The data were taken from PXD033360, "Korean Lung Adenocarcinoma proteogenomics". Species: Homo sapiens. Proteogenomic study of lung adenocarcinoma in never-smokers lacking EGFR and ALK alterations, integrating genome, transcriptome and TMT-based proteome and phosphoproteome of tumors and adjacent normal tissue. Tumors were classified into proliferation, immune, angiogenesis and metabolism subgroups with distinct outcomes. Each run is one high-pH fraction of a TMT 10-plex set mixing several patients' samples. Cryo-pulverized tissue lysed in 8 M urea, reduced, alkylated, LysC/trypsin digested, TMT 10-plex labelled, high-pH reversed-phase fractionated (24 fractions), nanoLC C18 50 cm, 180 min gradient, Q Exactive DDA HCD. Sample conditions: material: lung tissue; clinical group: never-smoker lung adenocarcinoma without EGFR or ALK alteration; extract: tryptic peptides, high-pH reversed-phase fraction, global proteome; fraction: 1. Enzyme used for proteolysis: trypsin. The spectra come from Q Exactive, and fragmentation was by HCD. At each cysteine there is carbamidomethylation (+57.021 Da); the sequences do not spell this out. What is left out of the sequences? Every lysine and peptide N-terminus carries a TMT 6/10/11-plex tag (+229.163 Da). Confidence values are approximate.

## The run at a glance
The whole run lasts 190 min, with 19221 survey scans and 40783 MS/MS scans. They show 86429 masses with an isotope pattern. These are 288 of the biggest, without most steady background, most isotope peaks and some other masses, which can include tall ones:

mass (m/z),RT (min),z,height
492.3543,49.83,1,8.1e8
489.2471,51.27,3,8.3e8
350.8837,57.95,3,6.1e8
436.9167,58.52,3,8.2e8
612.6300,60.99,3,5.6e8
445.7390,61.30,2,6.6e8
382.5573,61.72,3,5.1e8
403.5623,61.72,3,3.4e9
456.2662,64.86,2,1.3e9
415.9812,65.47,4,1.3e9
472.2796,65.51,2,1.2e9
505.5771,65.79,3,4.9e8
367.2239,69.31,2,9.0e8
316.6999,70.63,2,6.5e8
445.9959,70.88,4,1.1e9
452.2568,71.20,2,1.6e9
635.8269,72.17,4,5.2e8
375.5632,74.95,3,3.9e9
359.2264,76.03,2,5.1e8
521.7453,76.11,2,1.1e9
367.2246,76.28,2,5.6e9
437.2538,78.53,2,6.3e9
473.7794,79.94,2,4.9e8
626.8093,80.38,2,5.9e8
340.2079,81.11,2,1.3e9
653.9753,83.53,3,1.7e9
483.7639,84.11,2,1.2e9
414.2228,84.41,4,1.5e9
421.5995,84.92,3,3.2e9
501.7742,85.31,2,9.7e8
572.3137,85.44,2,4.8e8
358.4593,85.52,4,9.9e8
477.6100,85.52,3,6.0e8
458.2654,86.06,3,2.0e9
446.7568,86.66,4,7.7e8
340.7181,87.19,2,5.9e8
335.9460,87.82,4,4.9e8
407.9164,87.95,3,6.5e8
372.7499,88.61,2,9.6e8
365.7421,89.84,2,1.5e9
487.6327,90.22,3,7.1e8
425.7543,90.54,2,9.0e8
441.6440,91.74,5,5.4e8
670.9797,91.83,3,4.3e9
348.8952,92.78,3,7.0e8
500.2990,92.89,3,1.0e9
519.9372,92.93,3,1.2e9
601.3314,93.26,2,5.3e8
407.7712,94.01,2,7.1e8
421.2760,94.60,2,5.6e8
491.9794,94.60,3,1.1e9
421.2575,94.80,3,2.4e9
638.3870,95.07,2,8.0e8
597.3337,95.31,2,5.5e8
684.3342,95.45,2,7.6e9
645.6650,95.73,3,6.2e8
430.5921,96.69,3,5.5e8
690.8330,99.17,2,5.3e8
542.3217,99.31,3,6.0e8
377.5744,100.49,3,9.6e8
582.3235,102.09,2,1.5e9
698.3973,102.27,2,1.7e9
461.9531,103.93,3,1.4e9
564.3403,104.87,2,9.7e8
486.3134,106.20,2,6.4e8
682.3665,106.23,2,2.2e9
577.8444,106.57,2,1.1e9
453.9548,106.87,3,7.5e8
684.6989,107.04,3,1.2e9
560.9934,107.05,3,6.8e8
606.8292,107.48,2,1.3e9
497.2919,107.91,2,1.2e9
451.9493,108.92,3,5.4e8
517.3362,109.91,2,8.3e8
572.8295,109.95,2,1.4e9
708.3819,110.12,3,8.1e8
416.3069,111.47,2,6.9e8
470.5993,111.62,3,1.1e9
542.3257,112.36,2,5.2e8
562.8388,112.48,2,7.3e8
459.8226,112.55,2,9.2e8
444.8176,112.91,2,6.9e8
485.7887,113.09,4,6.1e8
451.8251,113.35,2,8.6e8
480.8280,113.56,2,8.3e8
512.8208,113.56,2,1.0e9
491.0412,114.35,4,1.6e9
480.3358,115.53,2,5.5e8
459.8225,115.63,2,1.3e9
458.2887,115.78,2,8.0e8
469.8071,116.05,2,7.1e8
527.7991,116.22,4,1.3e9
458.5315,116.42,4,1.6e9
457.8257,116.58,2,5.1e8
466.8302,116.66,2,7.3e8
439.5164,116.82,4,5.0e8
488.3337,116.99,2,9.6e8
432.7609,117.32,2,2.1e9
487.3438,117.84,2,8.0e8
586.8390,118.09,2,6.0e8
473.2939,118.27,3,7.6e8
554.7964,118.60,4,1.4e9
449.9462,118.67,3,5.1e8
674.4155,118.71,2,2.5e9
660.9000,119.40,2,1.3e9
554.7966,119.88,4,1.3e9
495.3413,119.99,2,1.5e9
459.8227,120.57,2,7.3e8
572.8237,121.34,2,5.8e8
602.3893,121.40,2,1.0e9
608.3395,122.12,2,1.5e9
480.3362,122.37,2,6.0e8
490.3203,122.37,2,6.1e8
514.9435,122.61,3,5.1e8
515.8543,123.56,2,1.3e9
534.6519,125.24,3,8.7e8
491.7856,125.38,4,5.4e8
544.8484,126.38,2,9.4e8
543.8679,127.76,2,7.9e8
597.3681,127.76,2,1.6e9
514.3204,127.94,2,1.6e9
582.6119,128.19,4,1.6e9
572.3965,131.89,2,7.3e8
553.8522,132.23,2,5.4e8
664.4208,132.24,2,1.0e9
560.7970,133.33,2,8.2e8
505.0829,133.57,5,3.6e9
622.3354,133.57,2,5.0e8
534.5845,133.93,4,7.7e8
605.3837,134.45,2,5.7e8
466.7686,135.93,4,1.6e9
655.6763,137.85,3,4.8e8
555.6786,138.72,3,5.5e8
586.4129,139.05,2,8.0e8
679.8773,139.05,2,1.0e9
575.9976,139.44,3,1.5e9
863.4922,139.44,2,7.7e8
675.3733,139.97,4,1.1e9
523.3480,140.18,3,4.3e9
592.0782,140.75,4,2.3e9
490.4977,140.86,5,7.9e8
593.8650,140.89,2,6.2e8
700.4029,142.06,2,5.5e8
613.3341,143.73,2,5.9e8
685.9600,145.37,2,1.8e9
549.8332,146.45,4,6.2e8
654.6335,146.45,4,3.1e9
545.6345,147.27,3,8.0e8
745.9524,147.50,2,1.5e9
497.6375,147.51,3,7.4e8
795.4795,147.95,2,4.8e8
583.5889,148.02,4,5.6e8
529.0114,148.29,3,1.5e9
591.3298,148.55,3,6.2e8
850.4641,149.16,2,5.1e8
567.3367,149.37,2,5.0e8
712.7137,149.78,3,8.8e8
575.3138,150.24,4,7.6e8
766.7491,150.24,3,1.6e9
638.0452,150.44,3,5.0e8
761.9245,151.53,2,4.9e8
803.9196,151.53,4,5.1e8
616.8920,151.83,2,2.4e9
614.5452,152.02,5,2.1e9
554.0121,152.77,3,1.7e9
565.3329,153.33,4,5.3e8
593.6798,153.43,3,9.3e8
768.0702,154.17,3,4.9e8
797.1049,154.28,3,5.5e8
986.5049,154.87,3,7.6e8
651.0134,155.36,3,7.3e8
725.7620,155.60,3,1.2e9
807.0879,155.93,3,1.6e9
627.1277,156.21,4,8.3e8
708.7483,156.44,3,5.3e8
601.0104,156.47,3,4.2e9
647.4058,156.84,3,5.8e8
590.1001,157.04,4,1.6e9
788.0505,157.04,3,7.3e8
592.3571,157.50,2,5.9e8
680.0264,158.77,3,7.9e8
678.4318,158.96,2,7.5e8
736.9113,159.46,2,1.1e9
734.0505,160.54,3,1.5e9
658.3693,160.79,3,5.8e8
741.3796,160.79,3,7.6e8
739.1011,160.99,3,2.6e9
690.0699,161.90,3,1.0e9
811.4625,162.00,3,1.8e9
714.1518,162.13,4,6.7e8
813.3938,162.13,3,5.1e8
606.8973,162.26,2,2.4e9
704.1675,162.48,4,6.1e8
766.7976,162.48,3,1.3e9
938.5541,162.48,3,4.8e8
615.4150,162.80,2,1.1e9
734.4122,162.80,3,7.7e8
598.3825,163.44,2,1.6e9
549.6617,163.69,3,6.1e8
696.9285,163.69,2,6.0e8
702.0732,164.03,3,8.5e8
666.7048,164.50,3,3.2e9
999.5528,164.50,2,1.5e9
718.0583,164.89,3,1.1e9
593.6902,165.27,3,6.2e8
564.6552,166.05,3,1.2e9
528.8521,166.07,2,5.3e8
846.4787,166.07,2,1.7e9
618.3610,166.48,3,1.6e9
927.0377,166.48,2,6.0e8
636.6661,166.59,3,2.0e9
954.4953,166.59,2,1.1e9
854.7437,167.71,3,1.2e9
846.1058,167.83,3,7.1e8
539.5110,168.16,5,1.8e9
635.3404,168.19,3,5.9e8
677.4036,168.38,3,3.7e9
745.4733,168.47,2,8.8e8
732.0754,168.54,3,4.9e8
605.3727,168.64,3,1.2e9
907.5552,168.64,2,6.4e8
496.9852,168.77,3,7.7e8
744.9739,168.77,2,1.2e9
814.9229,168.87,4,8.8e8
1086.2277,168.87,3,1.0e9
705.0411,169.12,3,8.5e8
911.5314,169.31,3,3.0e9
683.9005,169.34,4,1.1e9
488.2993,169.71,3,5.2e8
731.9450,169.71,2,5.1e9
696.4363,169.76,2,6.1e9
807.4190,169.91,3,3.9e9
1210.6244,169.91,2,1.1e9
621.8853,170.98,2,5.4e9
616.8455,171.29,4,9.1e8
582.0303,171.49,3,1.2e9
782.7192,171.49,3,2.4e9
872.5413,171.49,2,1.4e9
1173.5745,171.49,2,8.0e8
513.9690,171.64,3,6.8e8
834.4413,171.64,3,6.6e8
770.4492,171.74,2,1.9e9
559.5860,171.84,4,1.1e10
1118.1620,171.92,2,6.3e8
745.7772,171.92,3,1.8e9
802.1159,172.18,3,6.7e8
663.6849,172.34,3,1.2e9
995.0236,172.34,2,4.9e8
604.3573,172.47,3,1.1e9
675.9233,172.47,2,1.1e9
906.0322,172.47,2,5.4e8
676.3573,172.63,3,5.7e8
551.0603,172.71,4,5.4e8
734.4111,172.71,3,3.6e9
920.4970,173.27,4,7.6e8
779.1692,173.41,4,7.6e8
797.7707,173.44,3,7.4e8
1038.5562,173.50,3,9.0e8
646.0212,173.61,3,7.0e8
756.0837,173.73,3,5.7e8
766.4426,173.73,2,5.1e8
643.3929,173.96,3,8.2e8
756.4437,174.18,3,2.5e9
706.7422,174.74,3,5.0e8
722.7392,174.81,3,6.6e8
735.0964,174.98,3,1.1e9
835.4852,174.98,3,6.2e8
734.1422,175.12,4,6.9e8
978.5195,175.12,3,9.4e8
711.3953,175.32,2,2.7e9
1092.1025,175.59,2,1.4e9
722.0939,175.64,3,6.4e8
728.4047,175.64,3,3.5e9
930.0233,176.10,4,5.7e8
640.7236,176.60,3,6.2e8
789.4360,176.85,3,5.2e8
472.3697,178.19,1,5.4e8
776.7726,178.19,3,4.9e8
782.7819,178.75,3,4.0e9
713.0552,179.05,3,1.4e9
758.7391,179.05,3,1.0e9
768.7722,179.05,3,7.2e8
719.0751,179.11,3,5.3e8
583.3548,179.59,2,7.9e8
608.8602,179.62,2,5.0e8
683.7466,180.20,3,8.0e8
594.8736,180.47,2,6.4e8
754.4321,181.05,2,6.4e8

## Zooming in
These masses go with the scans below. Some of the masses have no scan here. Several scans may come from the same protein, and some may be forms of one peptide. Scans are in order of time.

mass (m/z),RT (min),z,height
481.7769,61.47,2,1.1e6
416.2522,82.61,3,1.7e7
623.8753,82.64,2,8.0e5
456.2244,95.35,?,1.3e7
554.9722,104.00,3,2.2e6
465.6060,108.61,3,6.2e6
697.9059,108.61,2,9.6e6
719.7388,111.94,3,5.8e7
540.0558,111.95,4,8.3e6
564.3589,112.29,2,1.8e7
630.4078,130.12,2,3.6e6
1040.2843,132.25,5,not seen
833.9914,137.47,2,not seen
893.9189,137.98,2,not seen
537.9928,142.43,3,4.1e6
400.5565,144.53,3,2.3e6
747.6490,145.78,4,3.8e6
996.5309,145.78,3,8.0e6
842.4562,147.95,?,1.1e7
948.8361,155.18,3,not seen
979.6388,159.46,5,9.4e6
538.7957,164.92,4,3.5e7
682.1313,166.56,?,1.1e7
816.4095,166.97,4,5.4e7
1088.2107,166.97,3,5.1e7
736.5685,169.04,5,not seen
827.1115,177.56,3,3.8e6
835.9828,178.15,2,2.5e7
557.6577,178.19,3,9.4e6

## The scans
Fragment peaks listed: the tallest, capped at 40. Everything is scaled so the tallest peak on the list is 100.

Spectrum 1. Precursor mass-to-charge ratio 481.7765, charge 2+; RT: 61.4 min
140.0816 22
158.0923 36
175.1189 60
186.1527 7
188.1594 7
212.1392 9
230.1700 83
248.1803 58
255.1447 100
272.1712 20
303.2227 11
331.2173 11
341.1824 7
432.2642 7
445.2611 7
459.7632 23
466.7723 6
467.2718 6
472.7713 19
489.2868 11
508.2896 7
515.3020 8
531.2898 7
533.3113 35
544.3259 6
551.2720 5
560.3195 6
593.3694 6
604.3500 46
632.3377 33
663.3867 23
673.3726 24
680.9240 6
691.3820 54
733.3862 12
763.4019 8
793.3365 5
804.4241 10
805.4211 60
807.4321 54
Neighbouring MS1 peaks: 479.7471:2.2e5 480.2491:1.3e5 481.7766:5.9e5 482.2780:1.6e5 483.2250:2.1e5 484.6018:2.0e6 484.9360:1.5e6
Labelled peaks:
y1 +R 175.1189
y2 +P 272.1712
y5 +TAS 531.2898
y6 +T 632.3377
b1 +T 331.2173
b2 +T 432.2642
b3 +T 533.3113
b4 +A 604.3500
b5 +S 691.3820
y1-NH3 158.0923
y2-NH3 255.1447
b3-H2O 515.3020
b5-H2O 673.3726
a1 303.2227
a5 663.3867
parent-H2O^2 472.7713
cleaved tag 230.1700
Proposed peptide: TTTASPR 0.99

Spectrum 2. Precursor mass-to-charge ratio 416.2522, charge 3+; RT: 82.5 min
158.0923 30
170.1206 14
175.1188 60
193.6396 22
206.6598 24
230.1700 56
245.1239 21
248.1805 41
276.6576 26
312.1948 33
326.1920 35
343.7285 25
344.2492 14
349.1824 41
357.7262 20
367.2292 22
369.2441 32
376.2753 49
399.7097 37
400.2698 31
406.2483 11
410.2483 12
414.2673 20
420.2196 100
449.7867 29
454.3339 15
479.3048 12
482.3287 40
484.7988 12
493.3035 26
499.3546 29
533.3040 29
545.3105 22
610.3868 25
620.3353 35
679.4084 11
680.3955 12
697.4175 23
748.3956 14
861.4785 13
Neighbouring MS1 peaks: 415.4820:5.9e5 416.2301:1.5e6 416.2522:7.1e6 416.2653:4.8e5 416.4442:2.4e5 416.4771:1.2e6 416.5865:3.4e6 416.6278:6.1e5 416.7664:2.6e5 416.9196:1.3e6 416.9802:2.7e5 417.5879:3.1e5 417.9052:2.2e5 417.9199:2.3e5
Labelled peaks:
y1 +R 175.1188
y3 +SS 349.1824
y4 +A 420.2196
y5 +L 533.3040
y6 +S 620.3353
y7 +Q 748.3956
y8 +I 861.4785
b1^2 +R 193.6396
b2 +I 499.3546
b4^2 +QS 357.7262
b5^2 +L 414.2673
b6^2 +A 449.7867
b7^2 +S 493.3035
y1-NH3 158.0923
y2-NH3 245.1239
b2-NH3 482.3287
b3-NH3 610.3868
b4-NH3 697.4175
parent-H2O^3 410.2483
cleaved tag 230.1700
Proposed peptide: RIQSLASSR 0.99

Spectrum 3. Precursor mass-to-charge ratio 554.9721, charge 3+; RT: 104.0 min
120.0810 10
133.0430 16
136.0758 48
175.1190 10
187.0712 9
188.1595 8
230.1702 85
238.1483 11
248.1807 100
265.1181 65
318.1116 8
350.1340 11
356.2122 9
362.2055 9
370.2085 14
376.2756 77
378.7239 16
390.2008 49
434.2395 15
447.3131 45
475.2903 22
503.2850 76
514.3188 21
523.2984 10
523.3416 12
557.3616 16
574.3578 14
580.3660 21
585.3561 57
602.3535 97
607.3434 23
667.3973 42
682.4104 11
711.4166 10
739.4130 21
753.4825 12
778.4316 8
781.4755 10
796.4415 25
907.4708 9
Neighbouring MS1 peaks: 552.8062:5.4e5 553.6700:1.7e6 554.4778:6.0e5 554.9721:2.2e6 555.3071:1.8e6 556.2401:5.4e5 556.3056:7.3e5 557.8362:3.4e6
Labelled peaks:
y1 +K 376.2756
y2 +F 523.3416
y3 +G 580.3660
y4 +S 667.3973
y5 +E 796.4415
b1 +C 390.2008
b2 +I 503.2850
b3 +V 602.3535
b4 +H 739.4130
b4^2 370.2085
b5^2 +Q 434.2395
y5-H2O 778.4316
y6-NH3 907.4708
a1 362.2055
a2 475.2903
a3 574.3578
a4 711.4166
immonium F 120.0810
immonium C(cam) 133.0430
cleaved tag 230.1702
Proposed peptide: CIVHQESGFK 0.99

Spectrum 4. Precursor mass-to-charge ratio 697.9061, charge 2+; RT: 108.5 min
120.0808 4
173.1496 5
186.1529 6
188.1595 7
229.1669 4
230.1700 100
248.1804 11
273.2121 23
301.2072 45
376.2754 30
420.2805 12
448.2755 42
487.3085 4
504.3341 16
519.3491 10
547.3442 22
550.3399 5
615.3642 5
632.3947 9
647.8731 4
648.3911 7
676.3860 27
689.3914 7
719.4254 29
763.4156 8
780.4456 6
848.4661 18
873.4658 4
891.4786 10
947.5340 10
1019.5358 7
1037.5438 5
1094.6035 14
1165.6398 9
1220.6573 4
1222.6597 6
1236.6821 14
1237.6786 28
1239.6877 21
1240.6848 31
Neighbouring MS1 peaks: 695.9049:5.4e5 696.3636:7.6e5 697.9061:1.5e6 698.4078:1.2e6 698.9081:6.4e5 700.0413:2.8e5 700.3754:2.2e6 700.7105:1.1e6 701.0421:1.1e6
Labelled peaks:
y1 +K 376.2754
y2 +Q 504.3341
y3 +Q 632.3947
y4 +S 719.4254
y5 +E 848.4661
y6 +V 947.5340
y7 +F 1094.6035
b1 +A 301.2072
b2 +F 448.2755
b3 +V 547.3442
b4 +E 676.3860
b5 +S 763.4156
b6 +Q 891.4786
b7 +Q 1019.5358
y2-NH3 487.3085
y3-NH3 615.3642
b6-H2O 873.4658
a1 273.2121
a2 420.2805
a3 519.3491
a4 648.3911
parent-NH3^2 689.3914
immonium F 120.0808
cleaved tag 230.1700
Proposed peptide: AFVESQQK 0.99

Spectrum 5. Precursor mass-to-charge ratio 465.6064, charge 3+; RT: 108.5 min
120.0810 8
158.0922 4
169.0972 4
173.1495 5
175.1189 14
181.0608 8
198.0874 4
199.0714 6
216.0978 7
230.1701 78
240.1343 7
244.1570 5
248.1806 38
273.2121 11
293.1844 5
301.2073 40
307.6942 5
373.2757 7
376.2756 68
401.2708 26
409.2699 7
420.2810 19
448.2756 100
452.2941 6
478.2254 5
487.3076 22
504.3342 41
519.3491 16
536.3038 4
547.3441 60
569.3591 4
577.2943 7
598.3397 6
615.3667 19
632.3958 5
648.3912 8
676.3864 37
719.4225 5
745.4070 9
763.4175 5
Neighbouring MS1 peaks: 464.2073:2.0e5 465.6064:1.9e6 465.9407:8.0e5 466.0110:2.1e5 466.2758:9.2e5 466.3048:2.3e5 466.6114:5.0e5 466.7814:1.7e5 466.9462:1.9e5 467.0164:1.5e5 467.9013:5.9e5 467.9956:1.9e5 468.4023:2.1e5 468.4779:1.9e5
The same neutral mass as scan 4, in a different charge state and at about the same time. Recurring here: that scan's b2, b3, b4, b5, y1, y2, y3 and y4.
Labelled peaks:
y1 +K 376.2756
y2 +Q 504.3342
y3 +Q 632.3958
y4 +S 719.4225
b1 +A 301.2073
b2 +F 448.2756
b3 +V 547.3441
b4 +E 676.3864
b5 +S 763.4175
y2-NH3 487.3076
y2-NH3^2 244.1570
y3-NH3 615.3667
b5-H2O 745.4070
a1 273.2121
a2 420.2810
a3 519.3491
a4 648.3912
internal SQ-H2O 198.0874
internal SQ 216.0978
immonium F 120.0810
cleaved tag 230.1701
Proposed peptide: AFVESQQK 0.99

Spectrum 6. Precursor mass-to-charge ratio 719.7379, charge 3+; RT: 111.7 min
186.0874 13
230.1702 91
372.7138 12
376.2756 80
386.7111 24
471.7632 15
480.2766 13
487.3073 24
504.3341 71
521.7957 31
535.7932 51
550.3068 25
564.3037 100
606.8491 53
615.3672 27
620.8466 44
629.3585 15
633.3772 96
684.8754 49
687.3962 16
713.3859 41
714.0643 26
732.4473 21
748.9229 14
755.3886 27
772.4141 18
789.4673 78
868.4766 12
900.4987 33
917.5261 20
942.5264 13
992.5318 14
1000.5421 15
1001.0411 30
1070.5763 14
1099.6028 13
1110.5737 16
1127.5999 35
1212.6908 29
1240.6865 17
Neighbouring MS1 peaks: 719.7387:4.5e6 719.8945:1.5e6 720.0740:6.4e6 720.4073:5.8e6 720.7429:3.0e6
Labelled peaks:
y1 +K 376.2756
y2 +Q 504.3341
y3 +E 633.3772
y4 +V 732.4473
y5 +G 789.4673
y6 +Q 917.5261
y14^2 900.4987
b4 772.4141
b4^2 386.7111
b6 +LG 942.5264
b6^2 471.7632
b7 +Q 1070.5763
b7^2 535.7932
b8 +G 1127.5999
b8^2 564.3037
b9 +L 1240.6865
b9^2 620.8466
b10^2 +Q 684.8754
b11^2 +G 713.3859
y2-NH3 487.3073
y3-H2O 615.3672
y12-H2O^2 748.9229
b4-NH3 755.3886
b5-NH3 868.4766
b8-NH3 1110.5737
a8 1099.6028
a9 1212.6908
parent-NH3^3 714.0643
internal GQ 186.0874
cleaved tag 230.1702
Proposed peptide: QREELGQGLQGVEQK 0.99

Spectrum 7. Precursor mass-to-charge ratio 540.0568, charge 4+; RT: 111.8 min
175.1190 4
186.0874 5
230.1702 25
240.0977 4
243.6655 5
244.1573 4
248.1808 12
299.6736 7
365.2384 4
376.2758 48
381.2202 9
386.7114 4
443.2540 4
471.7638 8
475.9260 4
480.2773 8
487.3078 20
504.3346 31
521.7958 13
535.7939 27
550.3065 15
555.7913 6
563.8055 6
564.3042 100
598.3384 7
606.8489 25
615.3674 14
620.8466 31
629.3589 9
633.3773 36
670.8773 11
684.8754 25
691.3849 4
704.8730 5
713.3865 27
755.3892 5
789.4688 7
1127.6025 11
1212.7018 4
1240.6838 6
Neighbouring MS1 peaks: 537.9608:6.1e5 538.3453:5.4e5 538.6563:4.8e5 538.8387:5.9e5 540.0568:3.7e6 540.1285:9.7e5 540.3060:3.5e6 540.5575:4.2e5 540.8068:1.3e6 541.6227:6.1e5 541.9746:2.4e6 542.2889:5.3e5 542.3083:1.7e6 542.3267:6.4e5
The same neutral mass as scan 6, at another charge and at about the same time. The peaks in common include scan 6's b9, b9^2, b10^2, b11^2, y1, y2, y3 and y5.
Labelled peaks:
y1 +K 376.2758
y2 +Q 504.3346
y3 +E 633.3773
y5 +GV 789.4688
b4^2 386.7114
b5^2 +L 443.2540
b6^2 +G 471.7638
b7^2 +Q 535.7939
b8 +G 1127.6025
b8^2 564.3042
b9 +L 1240.6838
b9^2 620.8466
b10^2 +Q 684.8754
b11^2 +G 713.3865
y2-NH3 487.3078
y2-NH3^2 244.1573
y3-H2O 615.3674
b4-NH3 755.3892
b8-NH3^2 555.7913
b11-NH3^2 704.8730
internal GQ 186.0874
cleaved tag 230.1702
Proposed peptide: QREELGQGLQGVEQK 0.99

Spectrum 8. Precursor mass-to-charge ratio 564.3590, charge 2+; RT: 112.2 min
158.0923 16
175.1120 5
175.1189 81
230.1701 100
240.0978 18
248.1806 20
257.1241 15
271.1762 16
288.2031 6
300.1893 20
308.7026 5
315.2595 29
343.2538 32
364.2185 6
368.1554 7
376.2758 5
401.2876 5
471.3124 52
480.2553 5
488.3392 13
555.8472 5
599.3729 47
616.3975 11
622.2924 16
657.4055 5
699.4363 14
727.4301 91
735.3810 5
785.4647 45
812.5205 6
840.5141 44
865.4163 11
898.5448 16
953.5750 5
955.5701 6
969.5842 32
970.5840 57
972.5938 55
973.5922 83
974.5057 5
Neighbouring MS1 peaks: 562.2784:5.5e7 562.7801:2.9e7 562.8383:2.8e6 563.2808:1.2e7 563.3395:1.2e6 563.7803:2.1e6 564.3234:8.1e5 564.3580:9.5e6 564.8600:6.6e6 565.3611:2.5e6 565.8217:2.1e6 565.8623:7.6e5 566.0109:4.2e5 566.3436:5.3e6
Labelled peaks:
y1 +R 175.1189
y2 +I 288.2031
y3 +I 401.2876
y5 +QQ 657.4055
y6 +Q 785.4647
b1 +I 343.2538
b2 +Q 471.3124
b3 +Q 599.3729
b4 +Q 727.4301
b5 +I 840.5141
y1-NH3 158.0923
y2-NH3 271.1762
a1 315.2595
a4 699.4363
a5 812.5205
parent-NH3^2 555.8472
internal QQ 257.1241
cleaved tag 230.1701
Proposed peptide: IQQQIIR 0.95

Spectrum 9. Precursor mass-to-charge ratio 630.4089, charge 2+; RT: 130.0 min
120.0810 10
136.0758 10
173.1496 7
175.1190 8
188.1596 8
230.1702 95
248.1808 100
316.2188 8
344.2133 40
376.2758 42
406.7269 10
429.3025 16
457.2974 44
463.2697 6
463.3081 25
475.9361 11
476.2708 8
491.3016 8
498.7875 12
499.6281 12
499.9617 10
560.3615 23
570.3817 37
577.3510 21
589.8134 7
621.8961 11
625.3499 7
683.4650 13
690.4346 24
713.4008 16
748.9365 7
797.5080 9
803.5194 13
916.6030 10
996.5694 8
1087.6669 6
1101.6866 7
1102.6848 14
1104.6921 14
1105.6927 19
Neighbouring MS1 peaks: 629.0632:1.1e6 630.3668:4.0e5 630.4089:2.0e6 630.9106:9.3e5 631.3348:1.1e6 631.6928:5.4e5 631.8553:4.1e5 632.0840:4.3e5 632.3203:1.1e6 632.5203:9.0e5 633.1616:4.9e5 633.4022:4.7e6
Labelled peaks:
y1 +K 376.2758
y2 +S 463.3081
y3 +N 577.3510
y4 +L 690.4346
y5 +I 803.5194
y6 +L 916.6030
b1 +N 344.2133
b2 +L 457.2974
b3 +I 570.3817
b4 +L 683.4650
b5 +N 797.5080
a1 316.2188
a2 429.3025
parent-NH3^2 621.8961
cleaved tag 230.1702
Proposed peptide: NLILNSK 0.99

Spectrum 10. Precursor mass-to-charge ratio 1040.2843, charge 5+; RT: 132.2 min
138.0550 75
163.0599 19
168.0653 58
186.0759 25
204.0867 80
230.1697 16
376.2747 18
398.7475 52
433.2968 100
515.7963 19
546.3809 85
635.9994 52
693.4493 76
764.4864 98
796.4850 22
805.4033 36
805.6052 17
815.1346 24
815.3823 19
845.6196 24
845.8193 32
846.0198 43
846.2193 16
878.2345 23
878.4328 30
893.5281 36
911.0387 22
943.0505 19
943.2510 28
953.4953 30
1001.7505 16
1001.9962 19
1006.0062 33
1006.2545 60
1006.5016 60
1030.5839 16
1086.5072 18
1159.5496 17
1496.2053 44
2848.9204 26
Labelled peaks:
y1 +K 376.2747
y2 +G 433.2968
y3 +L 546.3809
y4 +F 693.4493
y5 +A 764.4864
y6 +E 893.5281
y7 +H 1030.5839
y7^2 515.7963
b5 796.4850
b5^2 398.7475
b15^2 953.4953
b15^3 635.9994
b16-NH3^2 1001.9962
ox HexNAc fragment 138.0550
ox HexNAc-2H2O 168.0653
ox HexNAc-H2O 186.0759
ox HexNAc 204.0867
Y2^5 845.6196
Y1^4 1006.0062
cleaved tag 230.1697
Y2^5+i 845.8193
Y2^5+2i 846.0198
Y2^5+3i 846.2193
Y1^4+i 1006.2545
Y1^4+2i 1006.5016
Proposed peptide: VVRPDSELGERPPEDN[Glycan:HexNAc2Hex6]QSFQYDHEAFLGK with an M+1 precursor 0.90

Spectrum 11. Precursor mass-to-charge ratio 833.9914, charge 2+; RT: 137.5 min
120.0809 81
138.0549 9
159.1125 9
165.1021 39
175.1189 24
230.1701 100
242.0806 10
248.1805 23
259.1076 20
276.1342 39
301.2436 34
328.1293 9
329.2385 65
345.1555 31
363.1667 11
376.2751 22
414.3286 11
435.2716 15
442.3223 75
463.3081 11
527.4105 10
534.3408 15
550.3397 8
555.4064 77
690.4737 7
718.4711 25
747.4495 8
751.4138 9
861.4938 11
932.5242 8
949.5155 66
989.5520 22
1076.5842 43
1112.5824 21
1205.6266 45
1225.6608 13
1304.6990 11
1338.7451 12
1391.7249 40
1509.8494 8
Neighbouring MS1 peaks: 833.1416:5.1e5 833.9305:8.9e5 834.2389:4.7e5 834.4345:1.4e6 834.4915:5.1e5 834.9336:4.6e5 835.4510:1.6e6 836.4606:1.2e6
Labelled peaks:
y1 +K 376.2751
y2 +S 463.3081
y3 +S 550.3397
y5 +SN 751.4138
y7 +PT 949.5155
y8 +Y 1112.5824
y9 +L 1225.6608
y10 +I 1338.7451
b1 +V 329.2385
b2 +I 442.3223
b3 +L 555.4064
b4 +Y 718.4711
a1 301.2436
a2 414.3286
a3 527.4105
a4 690.4737
cleaved tag 230.1701
Proposed peptide: VILYPTSNSSK 0.99

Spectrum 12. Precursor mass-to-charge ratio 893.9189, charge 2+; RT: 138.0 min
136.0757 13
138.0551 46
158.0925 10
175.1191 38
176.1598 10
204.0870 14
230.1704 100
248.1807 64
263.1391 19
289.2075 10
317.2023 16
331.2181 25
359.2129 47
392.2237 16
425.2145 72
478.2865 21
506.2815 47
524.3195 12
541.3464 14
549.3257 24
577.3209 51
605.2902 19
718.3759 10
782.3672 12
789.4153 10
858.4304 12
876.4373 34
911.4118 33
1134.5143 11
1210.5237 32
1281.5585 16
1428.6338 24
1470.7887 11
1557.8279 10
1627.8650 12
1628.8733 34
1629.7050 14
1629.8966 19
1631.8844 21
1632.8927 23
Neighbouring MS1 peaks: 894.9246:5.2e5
Labelled peaks:
y1 +R 175.1191
y3 +SY 425.2145
y6 +ELD 782.3672
y7 +E 911.4118
y10 +PSD 1210.5237
y11 +A 1281.5585
y12 +F 1428.6338
b1 +E 359.2129
b2 +F 506.2815
b3 +A 577.3209
b6 +PSD 876.4373
b8 +EE 1134.5143
y1-NH3 158.0925
a1 331.2181
a2 478.2865
a3 549.3257
immonium Y 136.0757
cleaved tag 230.1704
Proposed peptide: EFAPSDEELDSYR 0.99

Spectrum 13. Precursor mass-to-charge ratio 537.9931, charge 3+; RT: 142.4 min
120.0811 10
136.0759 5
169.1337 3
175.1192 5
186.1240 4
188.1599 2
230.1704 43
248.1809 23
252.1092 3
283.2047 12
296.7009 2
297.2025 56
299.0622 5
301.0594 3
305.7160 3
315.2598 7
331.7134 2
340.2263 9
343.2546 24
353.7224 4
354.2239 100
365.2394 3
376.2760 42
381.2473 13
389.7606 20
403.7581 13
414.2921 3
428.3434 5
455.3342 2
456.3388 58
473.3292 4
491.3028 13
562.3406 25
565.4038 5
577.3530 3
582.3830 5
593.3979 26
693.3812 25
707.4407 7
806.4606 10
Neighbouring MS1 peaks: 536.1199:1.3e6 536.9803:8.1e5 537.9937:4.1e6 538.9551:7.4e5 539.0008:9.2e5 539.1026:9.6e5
Labelled peaks:
y1 +K 376.2760
y2 +D 491.3028
y3 +A 562.3406
y4 +M 693.3812
y5 +L 806.4606
b1 +L 343.2546
b2 +L 456.3388
b3 +H 593.3979
b3^2 297.2025
b4 +N 707.4407
b4^2 354.2239
b5^2 +V 403.7581
a1 315.2598
a2 428.3434
a3 565.4038
internal HN 252.1092
cleaved tag 230.1704
Proposed peptide: LLHNVLMADK 0.99

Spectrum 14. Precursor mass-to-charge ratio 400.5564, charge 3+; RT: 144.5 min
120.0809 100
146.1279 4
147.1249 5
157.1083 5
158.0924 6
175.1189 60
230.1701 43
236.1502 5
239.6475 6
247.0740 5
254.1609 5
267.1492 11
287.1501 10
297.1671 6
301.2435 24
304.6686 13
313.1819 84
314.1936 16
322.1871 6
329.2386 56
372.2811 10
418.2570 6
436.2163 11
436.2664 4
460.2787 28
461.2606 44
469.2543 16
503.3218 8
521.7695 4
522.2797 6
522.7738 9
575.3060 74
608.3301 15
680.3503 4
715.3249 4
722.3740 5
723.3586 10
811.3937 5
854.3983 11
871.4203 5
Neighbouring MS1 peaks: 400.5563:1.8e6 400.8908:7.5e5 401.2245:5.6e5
Labelled peaks:
y1 +R 175.1189
y3^2 +FR 239.6475
y4^2 +F 313.1819
y6 +MD 871.4203
y6^2 436.2163
b1 +V 329.2386
b2 +M 460.2787
b3 +D 575.3060
b4 +F 722.3740
y1-H2O 157.1083
y1-NH3 158.0924
y2-NH3 314.1936
y3-NH3 461.2606
y4-NH3 608.3301
y4-NH3^2 304.6686
y5-NH3 723.3586
y6-NH3 854.3983
a1 301.2435
internal MD 247.0740
immonium F 120.0809
cleaved tag 230.1701
Proposed peptide: VMDFFRR 0.99

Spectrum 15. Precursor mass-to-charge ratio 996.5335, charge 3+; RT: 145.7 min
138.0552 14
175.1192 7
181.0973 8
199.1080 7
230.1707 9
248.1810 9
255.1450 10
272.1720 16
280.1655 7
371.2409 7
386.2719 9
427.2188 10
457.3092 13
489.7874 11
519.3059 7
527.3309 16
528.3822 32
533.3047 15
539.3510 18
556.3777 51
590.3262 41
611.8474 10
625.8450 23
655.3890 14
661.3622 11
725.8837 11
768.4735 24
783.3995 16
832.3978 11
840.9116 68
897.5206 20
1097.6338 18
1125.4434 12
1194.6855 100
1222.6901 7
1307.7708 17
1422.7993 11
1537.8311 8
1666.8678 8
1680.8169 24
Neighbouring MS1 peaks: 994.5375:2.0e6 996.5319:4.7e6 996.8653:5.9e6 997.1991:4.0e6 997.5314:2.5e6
Labelled peaks:
y1 +R 175.1192
y2 +P 272.1720
y3 +V 371.2409
y5 +GV 527.3309
y6 +Q 655.3890
y7 +L 768.4735
y8 +E 897.5206
y10 +TV 1097.6338
y11 +P 1194.6855
y12 +L 1307.7708
y13 +D 1422.7993
y14 +D 1537.8311
y15 +E 1666.8678
b1 +R 386.2719
b2 +A 457.3092
b3 +V 556.3777
b7^2 489.7874
b8^2 +S 533.3047
b9^2 +N 590.3262
b10^2 +A 625.8450
b11^2 +A 661.3622
b12^2 +E 725.8837
b13^2 +D 783.3995
b14 +D 1680.8169
b14^2 840.9116
y2-NH3 255.1450
b3-NH3 539.3510
b14-NH3^2 832.3978
a3 528.3822
internal PT-H2O 181.0973
internal PT 199.1080
internal DLPT 427.2188
cleaved tag 230.1707
Proposed peptide: RAVPPNNSNAAEDDLPTVELQGVVPR 0.99

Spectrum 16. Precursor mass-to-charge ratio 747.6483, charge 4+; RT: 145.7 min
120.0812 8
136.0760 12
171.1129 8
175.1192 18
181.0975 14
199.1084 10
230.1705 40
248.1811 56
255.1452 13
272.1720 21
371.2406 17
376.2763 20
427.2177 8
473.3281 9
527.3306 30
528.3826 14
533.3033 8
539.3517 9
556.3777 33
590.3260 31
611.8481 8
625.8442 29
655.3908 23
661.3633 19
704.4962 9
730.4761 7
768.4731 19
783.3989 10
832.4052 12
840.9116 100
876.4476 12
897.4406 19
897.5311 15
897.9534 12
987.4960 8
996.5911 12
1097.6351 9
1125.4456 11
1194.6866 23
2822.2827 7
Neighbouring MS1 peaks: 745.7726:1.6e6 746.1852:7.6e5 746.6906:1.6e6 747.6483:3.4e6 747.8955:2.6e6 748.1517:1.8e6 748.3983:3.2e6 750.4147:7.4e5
The same neutral mass as scan 15, in a different charge state and at about the same time. Shared peaks include scan 15's y1, y2, y3, y5, y6, y7, y10 and y11.
Labelled peaks:
y1 +R 175.1192
y2 +P 272.1720
y3 +V 371.2406
y5 +GV 527.3306
y6 +Q 655.3908
y7 +L 768.4731
y9 +VE 996.5911
y10 +T 1097.6351
y11 +P 1194.6866
b3 +RAV 556.3777
b8^2 533.3033
b9^2 +N 590.3260
b10^2 +A 625.8442
b11^2 +A 661.3633
b13^2 +ED 783.3989
b14^2 +D 840.9116
y2-NH3 255.1452
b3-NH3 539.3517
b14-NH3^2 832.4052
b17-H2O^2 987.4960
a3 528.3826
internal AV 171.1129
internal PT-H2O 181.0975
internal PT 199.1084
internal DLPT 427.2177
cleaved tag 230.1705
Proposed peptide: RAVPPNNSNAAEDDLPTVELQGVVPR 0.99

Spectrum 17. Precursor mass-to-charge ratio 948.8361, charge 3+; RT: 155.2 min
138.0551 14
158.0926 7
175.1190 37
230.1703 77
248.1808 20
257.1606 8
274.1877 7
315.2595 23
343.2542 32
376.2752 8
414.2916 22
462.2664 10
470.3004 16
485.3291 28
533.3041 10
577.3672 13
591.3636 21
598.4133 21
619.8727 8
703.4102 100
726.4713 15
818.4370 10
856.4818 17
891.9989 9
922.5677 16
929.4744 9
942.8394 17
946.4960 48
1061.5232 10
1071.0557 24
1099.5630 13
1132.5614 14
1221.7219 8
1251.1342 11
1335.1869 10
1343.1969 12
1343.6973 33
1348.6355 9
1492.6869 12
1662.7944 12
Labelled peaks:
y1 +R 175.1190
y2 +V 274.1877
y4 +ST 462.2664
y5 +A 533.3041
y7 +GL 703.4102
y8 +D 818.4370
y9 +Q 946.4960
y10 +D 1061.5232
y11 +A 1132.5614
y13 +SE 1348.6355
y15 +GS 1492.6869
y17 +GL 1662.7944
y25^2 1251.1342
b1 +L 343.2542
b2 +A 414.2916
b3 +A 485.3291
b4 +L 598.4133
b5 +Q 726.4713
b7^2 +GR 470.3004
b9^2 +LE 591.3636
b10^2 +G 619.8727
b15^2 856.4818
b16^2 +A 891.9989
b19^2 +DQD 1071.0557
b20^2 +G 1099.5630
y1-NH3 158.0926
y2-NH3 257.1606
y9-NH3 929.4744
b7-NH3 922.5677
b10-NH3 1221.7219
a1 315.2595
parent-NH3^3 942.8394
cleaved tag 230.1703
Proposed peptide: LAALQGRLEGLGSSEADQDGLASTVR with an M+1 precursor 0.99

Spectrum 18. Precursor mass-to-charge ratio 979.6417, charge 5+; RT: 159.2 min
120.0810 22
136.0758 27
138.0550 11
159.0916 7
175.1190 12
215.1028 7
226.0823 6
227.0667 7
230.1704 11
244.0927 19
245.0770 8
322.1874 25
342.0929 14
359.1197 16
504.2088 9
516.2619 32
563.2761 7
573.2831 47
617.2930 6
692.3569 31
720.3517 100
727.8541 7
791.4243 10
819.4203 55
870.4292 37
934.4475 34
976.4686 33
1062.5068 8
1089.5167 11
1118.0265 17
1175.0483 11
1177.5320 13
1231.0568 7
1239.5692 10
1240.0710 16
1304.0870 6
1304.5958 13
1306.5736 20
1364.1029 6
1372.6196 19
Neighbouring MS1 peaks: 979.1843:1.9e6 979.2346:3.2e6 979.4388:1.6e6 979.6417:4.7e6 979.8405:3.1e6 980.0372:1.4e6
Labelled peaks:
y1 +R 175.1190
y2 +F 322.1874
y8^2 563.2761
y11^2 +LSE 727.8541
y13^2 +WV 870.4292
y15^2 +PD 976.4686
y17^2 +PE 1089.5167
y18^2 +G 1118.0265
y19^2 +N 1175.0483
y20^2 +E 1239.5692
y21^2 +E 1304.0870
y22^2 +H 1372.6196
b3 +NGD 516.2619
b4 +G 573.2831
b5 +F 720.3517
b6 +V 819.4203
b7 +D 934.4475
b8 +Q 1062.5068
b9 +D 1177.5320
b10 +E 1306.5736
y20-NH3^2 1231.0568
y22-NH3^2 1364.1029
a5 692.3569
a6 791.4243
internal VD 215.1028
internal DE-H2O 227.0667
internal DQ 244.0927
internal DE 245.0770
internal DQD 359.1197
immonium F 120.0810
immonium Y 136.0758
immonium W 159.0916
cleaved tag 230.1704
y20^2+i 1240.0710
y21^2+i 1304.5958
Proposed peptide: NGDGFVDQDEYIADM[Oxidation]FSHEENGPEPDWVLSEREQFNEFR with an M+1 precursor 0.90

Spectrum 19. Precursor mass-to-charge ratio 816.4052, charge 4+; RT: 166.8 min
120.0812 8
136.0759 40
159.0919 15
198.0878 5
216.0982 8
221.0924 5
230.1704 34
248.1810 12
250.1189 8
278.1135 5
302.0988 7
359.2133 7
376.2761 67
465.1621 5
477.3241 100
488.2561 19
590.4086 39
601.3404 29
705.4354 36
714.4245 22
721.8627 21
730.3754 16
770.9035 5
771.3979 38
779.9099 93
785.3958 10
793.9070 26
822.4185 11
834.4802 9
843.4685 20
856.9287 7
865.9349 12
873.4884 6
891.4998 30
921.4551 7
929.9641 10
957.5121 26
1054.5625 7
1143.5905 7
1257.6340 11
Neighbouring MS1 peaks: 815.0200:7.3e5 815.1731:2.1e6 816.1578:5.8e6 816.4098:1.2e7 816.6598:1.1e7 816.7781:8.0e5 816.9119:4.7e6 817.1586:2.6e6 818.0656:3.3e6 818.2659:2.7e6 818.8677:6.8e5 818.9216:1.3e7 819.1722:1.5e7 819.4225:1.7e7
Labelled peaks:
y1 +K 376.2761
y2 +T 477.3241
y3 +L 590.4086
y4 +D 705.4354
y5 +E 834.4802
y6 +G 891.4998
y7 +Y 1054.5625
b1 +E 359.2133
b2 +E 488.2561
b3 +I 601.3404
b4 +L 714.4245
b5 +E 843.4685
b6 +N 957.5121
b7 +W 1143.5905
b8 +N 1257.6340
y6-H2O 873.4884
y15-NH3^2 921.4551
internal SQ-H2O 198.0878
internal SQ 216.0982
internal YG 221.0924
internal NY-CO 250.1189
internal NY 278.1135
internal GED 302.0988
internal YGED 465.1621
immonium F 120.0812
immonium Y 136.0759
immonium W 159.0919
cleaved tag 230.1704
Proposed peptide: EEILENWNM[Oxidation]FVGSQATNYGEDLTK 0.99

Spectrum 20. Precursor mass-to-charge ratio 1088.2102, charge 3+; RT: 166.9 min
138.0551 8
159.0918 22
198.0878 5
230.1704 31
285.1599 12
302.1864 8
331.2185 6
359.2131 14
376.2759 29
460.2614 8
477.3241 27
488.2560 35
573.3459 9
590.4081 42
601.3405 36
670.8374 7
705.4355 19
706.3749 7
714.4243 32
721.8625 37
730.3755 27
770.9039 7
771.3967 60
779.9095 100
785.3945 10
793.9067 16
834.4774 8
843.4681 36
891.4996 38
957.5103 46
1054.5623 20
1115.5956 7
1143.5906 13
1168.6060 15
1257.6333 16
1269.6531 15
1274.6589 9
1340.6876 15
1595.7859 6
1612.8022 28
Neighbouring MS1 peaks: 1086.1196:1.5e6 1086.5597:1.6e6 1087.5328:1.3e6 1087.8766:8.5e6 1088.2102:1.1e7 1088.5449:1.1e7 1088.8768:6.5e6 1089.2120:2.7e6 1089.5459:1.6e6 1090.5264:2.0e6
Same neutral mass as scan 19, in a different charge state and at about the same time. Recurring here: that scan's b8, y1, y2, y3, y4, y5, y6 and y7.
Labelled peaks:
y1 +K 376.2759
y2 +T 477.3241
y3 +L 590.4081
y4 +D 705.4355
y5 +E 834.4774
y6 +G 891.4996
y7 +Y 1054.5623
y8 +N 1168.6060
y9 +T 1269.6531
y10 +A 1340.6876
y13 +GSQ 1612.8022
b1 +E 359.2131
b2 +E 488.2560
b3 +I 601.3405
b4 +L 714.4243
b5 +E 843.4681
b6 +N 957.5103
b7 +W 1143.5906
b8 +N 1257.6333
y13-NH3 1595.7859
a1 331.2185
a2 460.2614
a3 573.3459
a7 1115.5956
immonium W 159.0918
cleaved tag 230.1704
Proposed peptide: EEILENWNM[Oxidation]FVGSQATNYGEDLTK 0.90

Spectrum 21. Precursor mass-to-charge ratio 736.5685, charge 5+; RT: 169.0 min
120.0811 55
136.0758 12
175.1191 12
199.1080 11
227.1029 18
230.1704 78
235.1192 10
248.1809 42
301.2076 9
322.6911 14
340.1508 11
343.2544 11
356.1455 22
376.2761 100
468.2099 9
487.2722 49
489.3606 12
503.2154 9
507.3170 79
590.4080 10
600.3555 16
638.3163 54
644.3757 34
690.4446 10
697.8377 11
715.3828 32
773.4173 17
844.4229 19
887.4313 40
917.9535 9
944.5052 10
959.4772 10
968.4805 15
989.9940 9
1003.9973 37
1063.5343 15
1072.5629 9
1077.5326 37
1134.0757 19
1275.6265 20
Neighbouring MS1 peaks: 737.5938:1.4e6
Labelled peaks:
y1 +K 376.2761
y2 +M 507.3170
y3 +H 644.3757
y3^2 322.6911
y4 +E 773.4173
y8 1275.6265
y8^2 638.3163
b1 +A 301.2076
b3 +AD 487.2722
b4 +L 600.3555
b5 +N[Deamidated] 715.3828
b7 +GD 887.4313
b14^2 844.4229
b15^2 +F 917.9535
b16^2 +T 968.4805
b17^2 +A 1003.9973
b18^2 +F 1077.5326
b19^2 +L 1134.0757
y9-H2O^2 697.8377
b16-H2O^2 959.4772
internal PE-CO 199.1080
internal PE 227.1029
internal HP 235.1192
internal PEE 356.1455
internal PEEF 503.2154
immonium F 120.0811
cleaved tag 230.1704
Proposed peptide: AADLN[Deamidated]GDLTATREEFTAFLHPEEFEHMK 0.98

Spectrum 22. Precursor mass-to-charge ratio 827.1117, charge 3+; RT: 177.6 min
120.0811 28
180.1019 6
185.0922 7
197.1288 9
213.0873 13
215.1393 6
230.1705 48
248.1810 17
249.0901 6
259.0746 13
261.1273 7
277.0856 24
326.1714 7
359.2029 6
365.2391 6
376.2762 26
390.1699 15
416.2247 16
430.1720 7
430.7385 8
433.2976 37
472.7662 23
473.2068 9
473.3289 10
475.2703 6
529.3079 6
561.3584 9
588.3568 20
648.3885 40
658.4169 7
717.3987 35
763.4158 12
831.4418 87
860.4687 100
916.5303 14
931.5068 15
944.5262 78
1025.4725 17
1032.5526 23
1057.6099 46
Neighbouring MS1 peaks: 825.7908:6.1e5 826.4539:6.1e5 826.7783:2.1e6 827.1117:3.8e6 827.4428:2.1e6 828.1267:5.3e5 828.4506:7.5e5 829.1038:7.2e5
Labelled peaks:
y1 +K 376.2762
y2 +G 433.2976
y3 +Q 561.3584
y4 +S 648.3885
y5 +D 763.4158
y6 +P 860.4687
y6^2 430.7385
y7 +A 931.5068
y8 +T 1032.5526
b3 +GTS 475.2703
b4 +L 588.3568
b5 +E 717.3987
b6 +N 831.4418
b7 +L 944.5262
b8 +I 1057.6099
a7 916.5303
internal PD-CO 185.0922
internal IT-H2O 197.1288
internal PD 213.0873
internal IT 215.1393
internal M[Oxidation]E-CO 249.0901
internal M[Oxidation]E-H2O 259.0746
internal IM[Oxidation] 261.1273
internal M[Oxidation]E 277.0856
internal IM[Oxidation]E 390.1699
cleaved tag 230.1705
Proposed peptide: GTSLENLIM[Oxidation]EITAPDSQGK with an M+1 precursor 0.99

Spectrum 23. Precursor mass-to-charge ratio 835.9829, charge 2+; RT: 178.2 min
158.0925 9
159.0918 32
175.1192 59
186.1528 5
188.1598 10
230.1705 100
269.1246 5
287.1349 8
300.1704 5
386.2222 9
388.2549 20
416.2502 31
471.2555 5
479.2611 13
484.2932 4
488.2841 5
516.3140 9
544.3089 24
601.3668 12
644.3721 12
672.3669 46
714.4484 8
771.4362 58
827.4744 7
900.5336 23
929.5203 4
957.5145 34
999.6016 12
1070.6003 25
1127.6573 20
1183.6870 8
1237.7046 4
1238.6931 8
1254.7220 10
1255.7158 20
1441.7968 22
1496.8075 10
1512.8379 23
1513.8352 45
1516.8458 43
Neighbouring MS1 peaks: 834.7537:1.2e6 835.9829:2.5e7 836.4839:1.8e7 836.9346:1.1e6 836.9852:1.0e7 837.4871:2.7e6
Labelled peaks:
y1 +R 175.1192
y4 +ALE 488.2841
y5 +L 601.3668
y6 +L 714.4484
y7 +W 900.5336
y8 +V 999.6016
y9 +Q 1127.6573
y10 +Q 1255.7158
b1 +W 416.2502
b2 +Q 544.3089
b3 +Q 672.3669
b4 +V 771.4362
b5 +W 957.5145
b6 +L 1070.6003
b7 +L 1183.6870
b8 +A 1254.7220
y1-NH3 158.0925
y2-NH3 287.1349
y4-NH3 471.2555
y10-NH3 1238.6931
b8-NH3 1237.7046
a1 388.2549
a2 516.3140
a3 644.3721
a5 929.5203
parent-NH3^2 827.4744
internal WL 300.1704
internal WLLA 484.2932
immonium W 159.0918
cleaved tag 230.1705
Proposed peptide: WQQVWLLALER 0.99

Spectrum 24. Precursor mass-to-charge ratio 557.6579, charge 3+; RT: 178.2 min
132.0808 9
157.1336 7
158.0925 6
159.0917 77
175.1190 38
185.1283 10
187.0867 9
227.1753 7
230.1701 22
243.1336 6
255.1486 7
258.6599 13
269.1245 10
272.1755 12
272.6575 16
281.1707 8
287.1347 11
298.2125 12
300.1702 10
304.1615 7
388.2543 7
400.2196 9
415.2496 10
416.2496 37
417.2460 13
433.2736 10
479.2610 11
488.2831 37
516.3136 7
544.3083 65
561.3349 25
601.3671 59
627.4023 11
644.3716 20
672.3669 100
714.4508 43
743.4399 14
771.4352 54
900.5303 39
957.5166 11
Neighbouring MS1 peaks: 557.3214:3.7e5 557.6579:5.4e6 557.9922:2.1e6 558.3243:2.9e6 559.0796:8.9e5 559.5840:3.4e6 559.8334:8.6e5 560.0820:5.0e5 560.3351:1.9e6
The same neutral mass as scan 23, at another charge and at about the same time. The peaks in common include that scan's b3, b4, b5, y1, y4, y5, y6 and y7.
Labelled peaks:
y1 +R 175.1190
y2 +E 304.1615
y3 +L 417.2460
y4 +A 488.2831
y5 +L 601.3671
y6 +L 714.4508
y7 +W 900.5303
b1 +W 416.2496
b2 +Q 544.3083
b3 +Q 672.3669
b4 +V 771.4352
b5 +W 957.5166
y1-NH3 158.0925
y2-NH3 287.1347
y3-NH3 400.2196
a1 388.2543
a2 516.3136
a3 644.3716
a4 743.4399
internal LA-CO 157.1336
internal LA 185.1283
internal LL 227.1753
internal LE 243.1336
internal WL-CO 272.1755
internal LLA 298.2125
internal WL 300.1702
immonium W 159.0917
cleaved tag 230.1701
Proposed peptide: WQQVWLLALER 0.99

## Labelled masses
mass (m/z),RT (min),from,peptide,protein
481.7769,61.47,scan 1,TTTASPR,MACF1
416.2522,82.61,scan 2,RIQSLASSR,MACF1
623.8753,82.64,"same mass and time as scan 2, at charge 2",RIQSLASSR,MACF1
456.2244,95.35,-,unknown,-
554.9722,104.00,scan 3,CIVHQESGFK,MACF1
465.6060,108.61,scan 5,AFVESQQK,MACF1
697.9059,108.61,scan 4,AFVESQQK,MACF1
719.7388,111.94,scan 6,QREELGQGLQGVEQK,CKAP4
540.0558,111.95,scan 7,QREELGQGLQGVEQK,CKAP4
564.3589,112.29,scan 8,IQQQIIR,MACF1 (or a close relative)
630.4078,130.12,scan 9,NLILNSK,MACF1
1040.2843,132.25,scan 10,VVRPDSELGERPPEDN[Glycan:HexNAc2Hex6]QSFQYDHEAFLGK with an M+1 precursor,RCN1
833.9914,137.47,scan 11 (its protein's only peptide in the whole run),VILYPTSNSSK,CADPS2 (rests on one peptide)
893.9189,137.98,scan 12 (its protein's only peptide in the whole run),EFAPSDEELDSYR,SPAG7 (rests on one peptide)
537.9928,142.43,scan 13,LLHNVLMADK,MACF1
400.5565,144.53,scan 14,VMDFFRR,MACF1 (or a close relative)
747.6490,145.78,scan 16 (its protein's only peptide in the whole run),RAVPPNNSNAAEDDLPTVELQGVVPR,F13A1 (rests on one peptide)
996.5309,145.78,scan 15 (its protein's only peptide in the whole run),RAVPPNNSNAAEDDLPTVELQGVVPR,F13A1 (rests on one peptide)
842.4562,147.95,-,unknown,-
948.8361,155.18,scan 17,LAALQGRLEGLGSSEADQDGLASTVR with an M+1 precursor,CKAP4
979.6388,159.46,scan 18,NGDGFVDQDEYIADM[Oxidation]FSHEENGPEPDWVLSEREQFNEFR with an M+1 precursor,RCN1
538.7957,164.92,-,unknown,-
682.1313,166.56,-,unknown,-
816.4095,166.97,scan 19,EEILENWNM[Oxidation]FVGSQATNYGEDLTK,RCN1
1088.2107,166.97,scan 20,EEILENWNM[Oxidation]FVGSQATNYGEDLTK,RCN1
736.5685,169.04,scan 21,AADLN[Deamidated]GDLTATREEFTAFLHPEEFEHMK,RCN1
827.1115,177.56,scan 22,GTSLENLIM[Oxidation]EITAPDSQGK with an M+1 precursor,MACF1
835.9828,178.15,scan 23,WQQVWLLALER,MACF1 (or a close relative)
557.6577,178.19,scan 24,WQQVWLLALER,MACF1 (or a close relative)

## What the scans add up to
- Scans 1, 2, 3, 4, 5, 8, 9, 13, 14, 22, 23 and 24: 10 peptides of Microtubule-actin cross-linking factor 1, isoforms 1/2/3/4/5 (MACF1, Q9UPN3). These scans cover residues 1070-1078, 1359-1366, 1722-1731, 2364-2373, 3507-3513, 4390-4408, 5489-5495, 6996-7006, 7046-7052 and 7376-7382 of its 7388 residues. 3 of the peptides could also come from a close relative.
- Scans 6, 7 and 17: 2 peptides of Cytoskeleton-associated protein 4 (CKAP4, Q07065). These scans cover residues 147-161 and 448-473 of its 602 residues.
- Scans 10, 18, 19, 20 and 21: 4 peptides of Reticulocalbin-1 (RCN1, Q15293). These scans cover residues 38-66, 177-204, 218-256 and 303-326 of its 331 residues.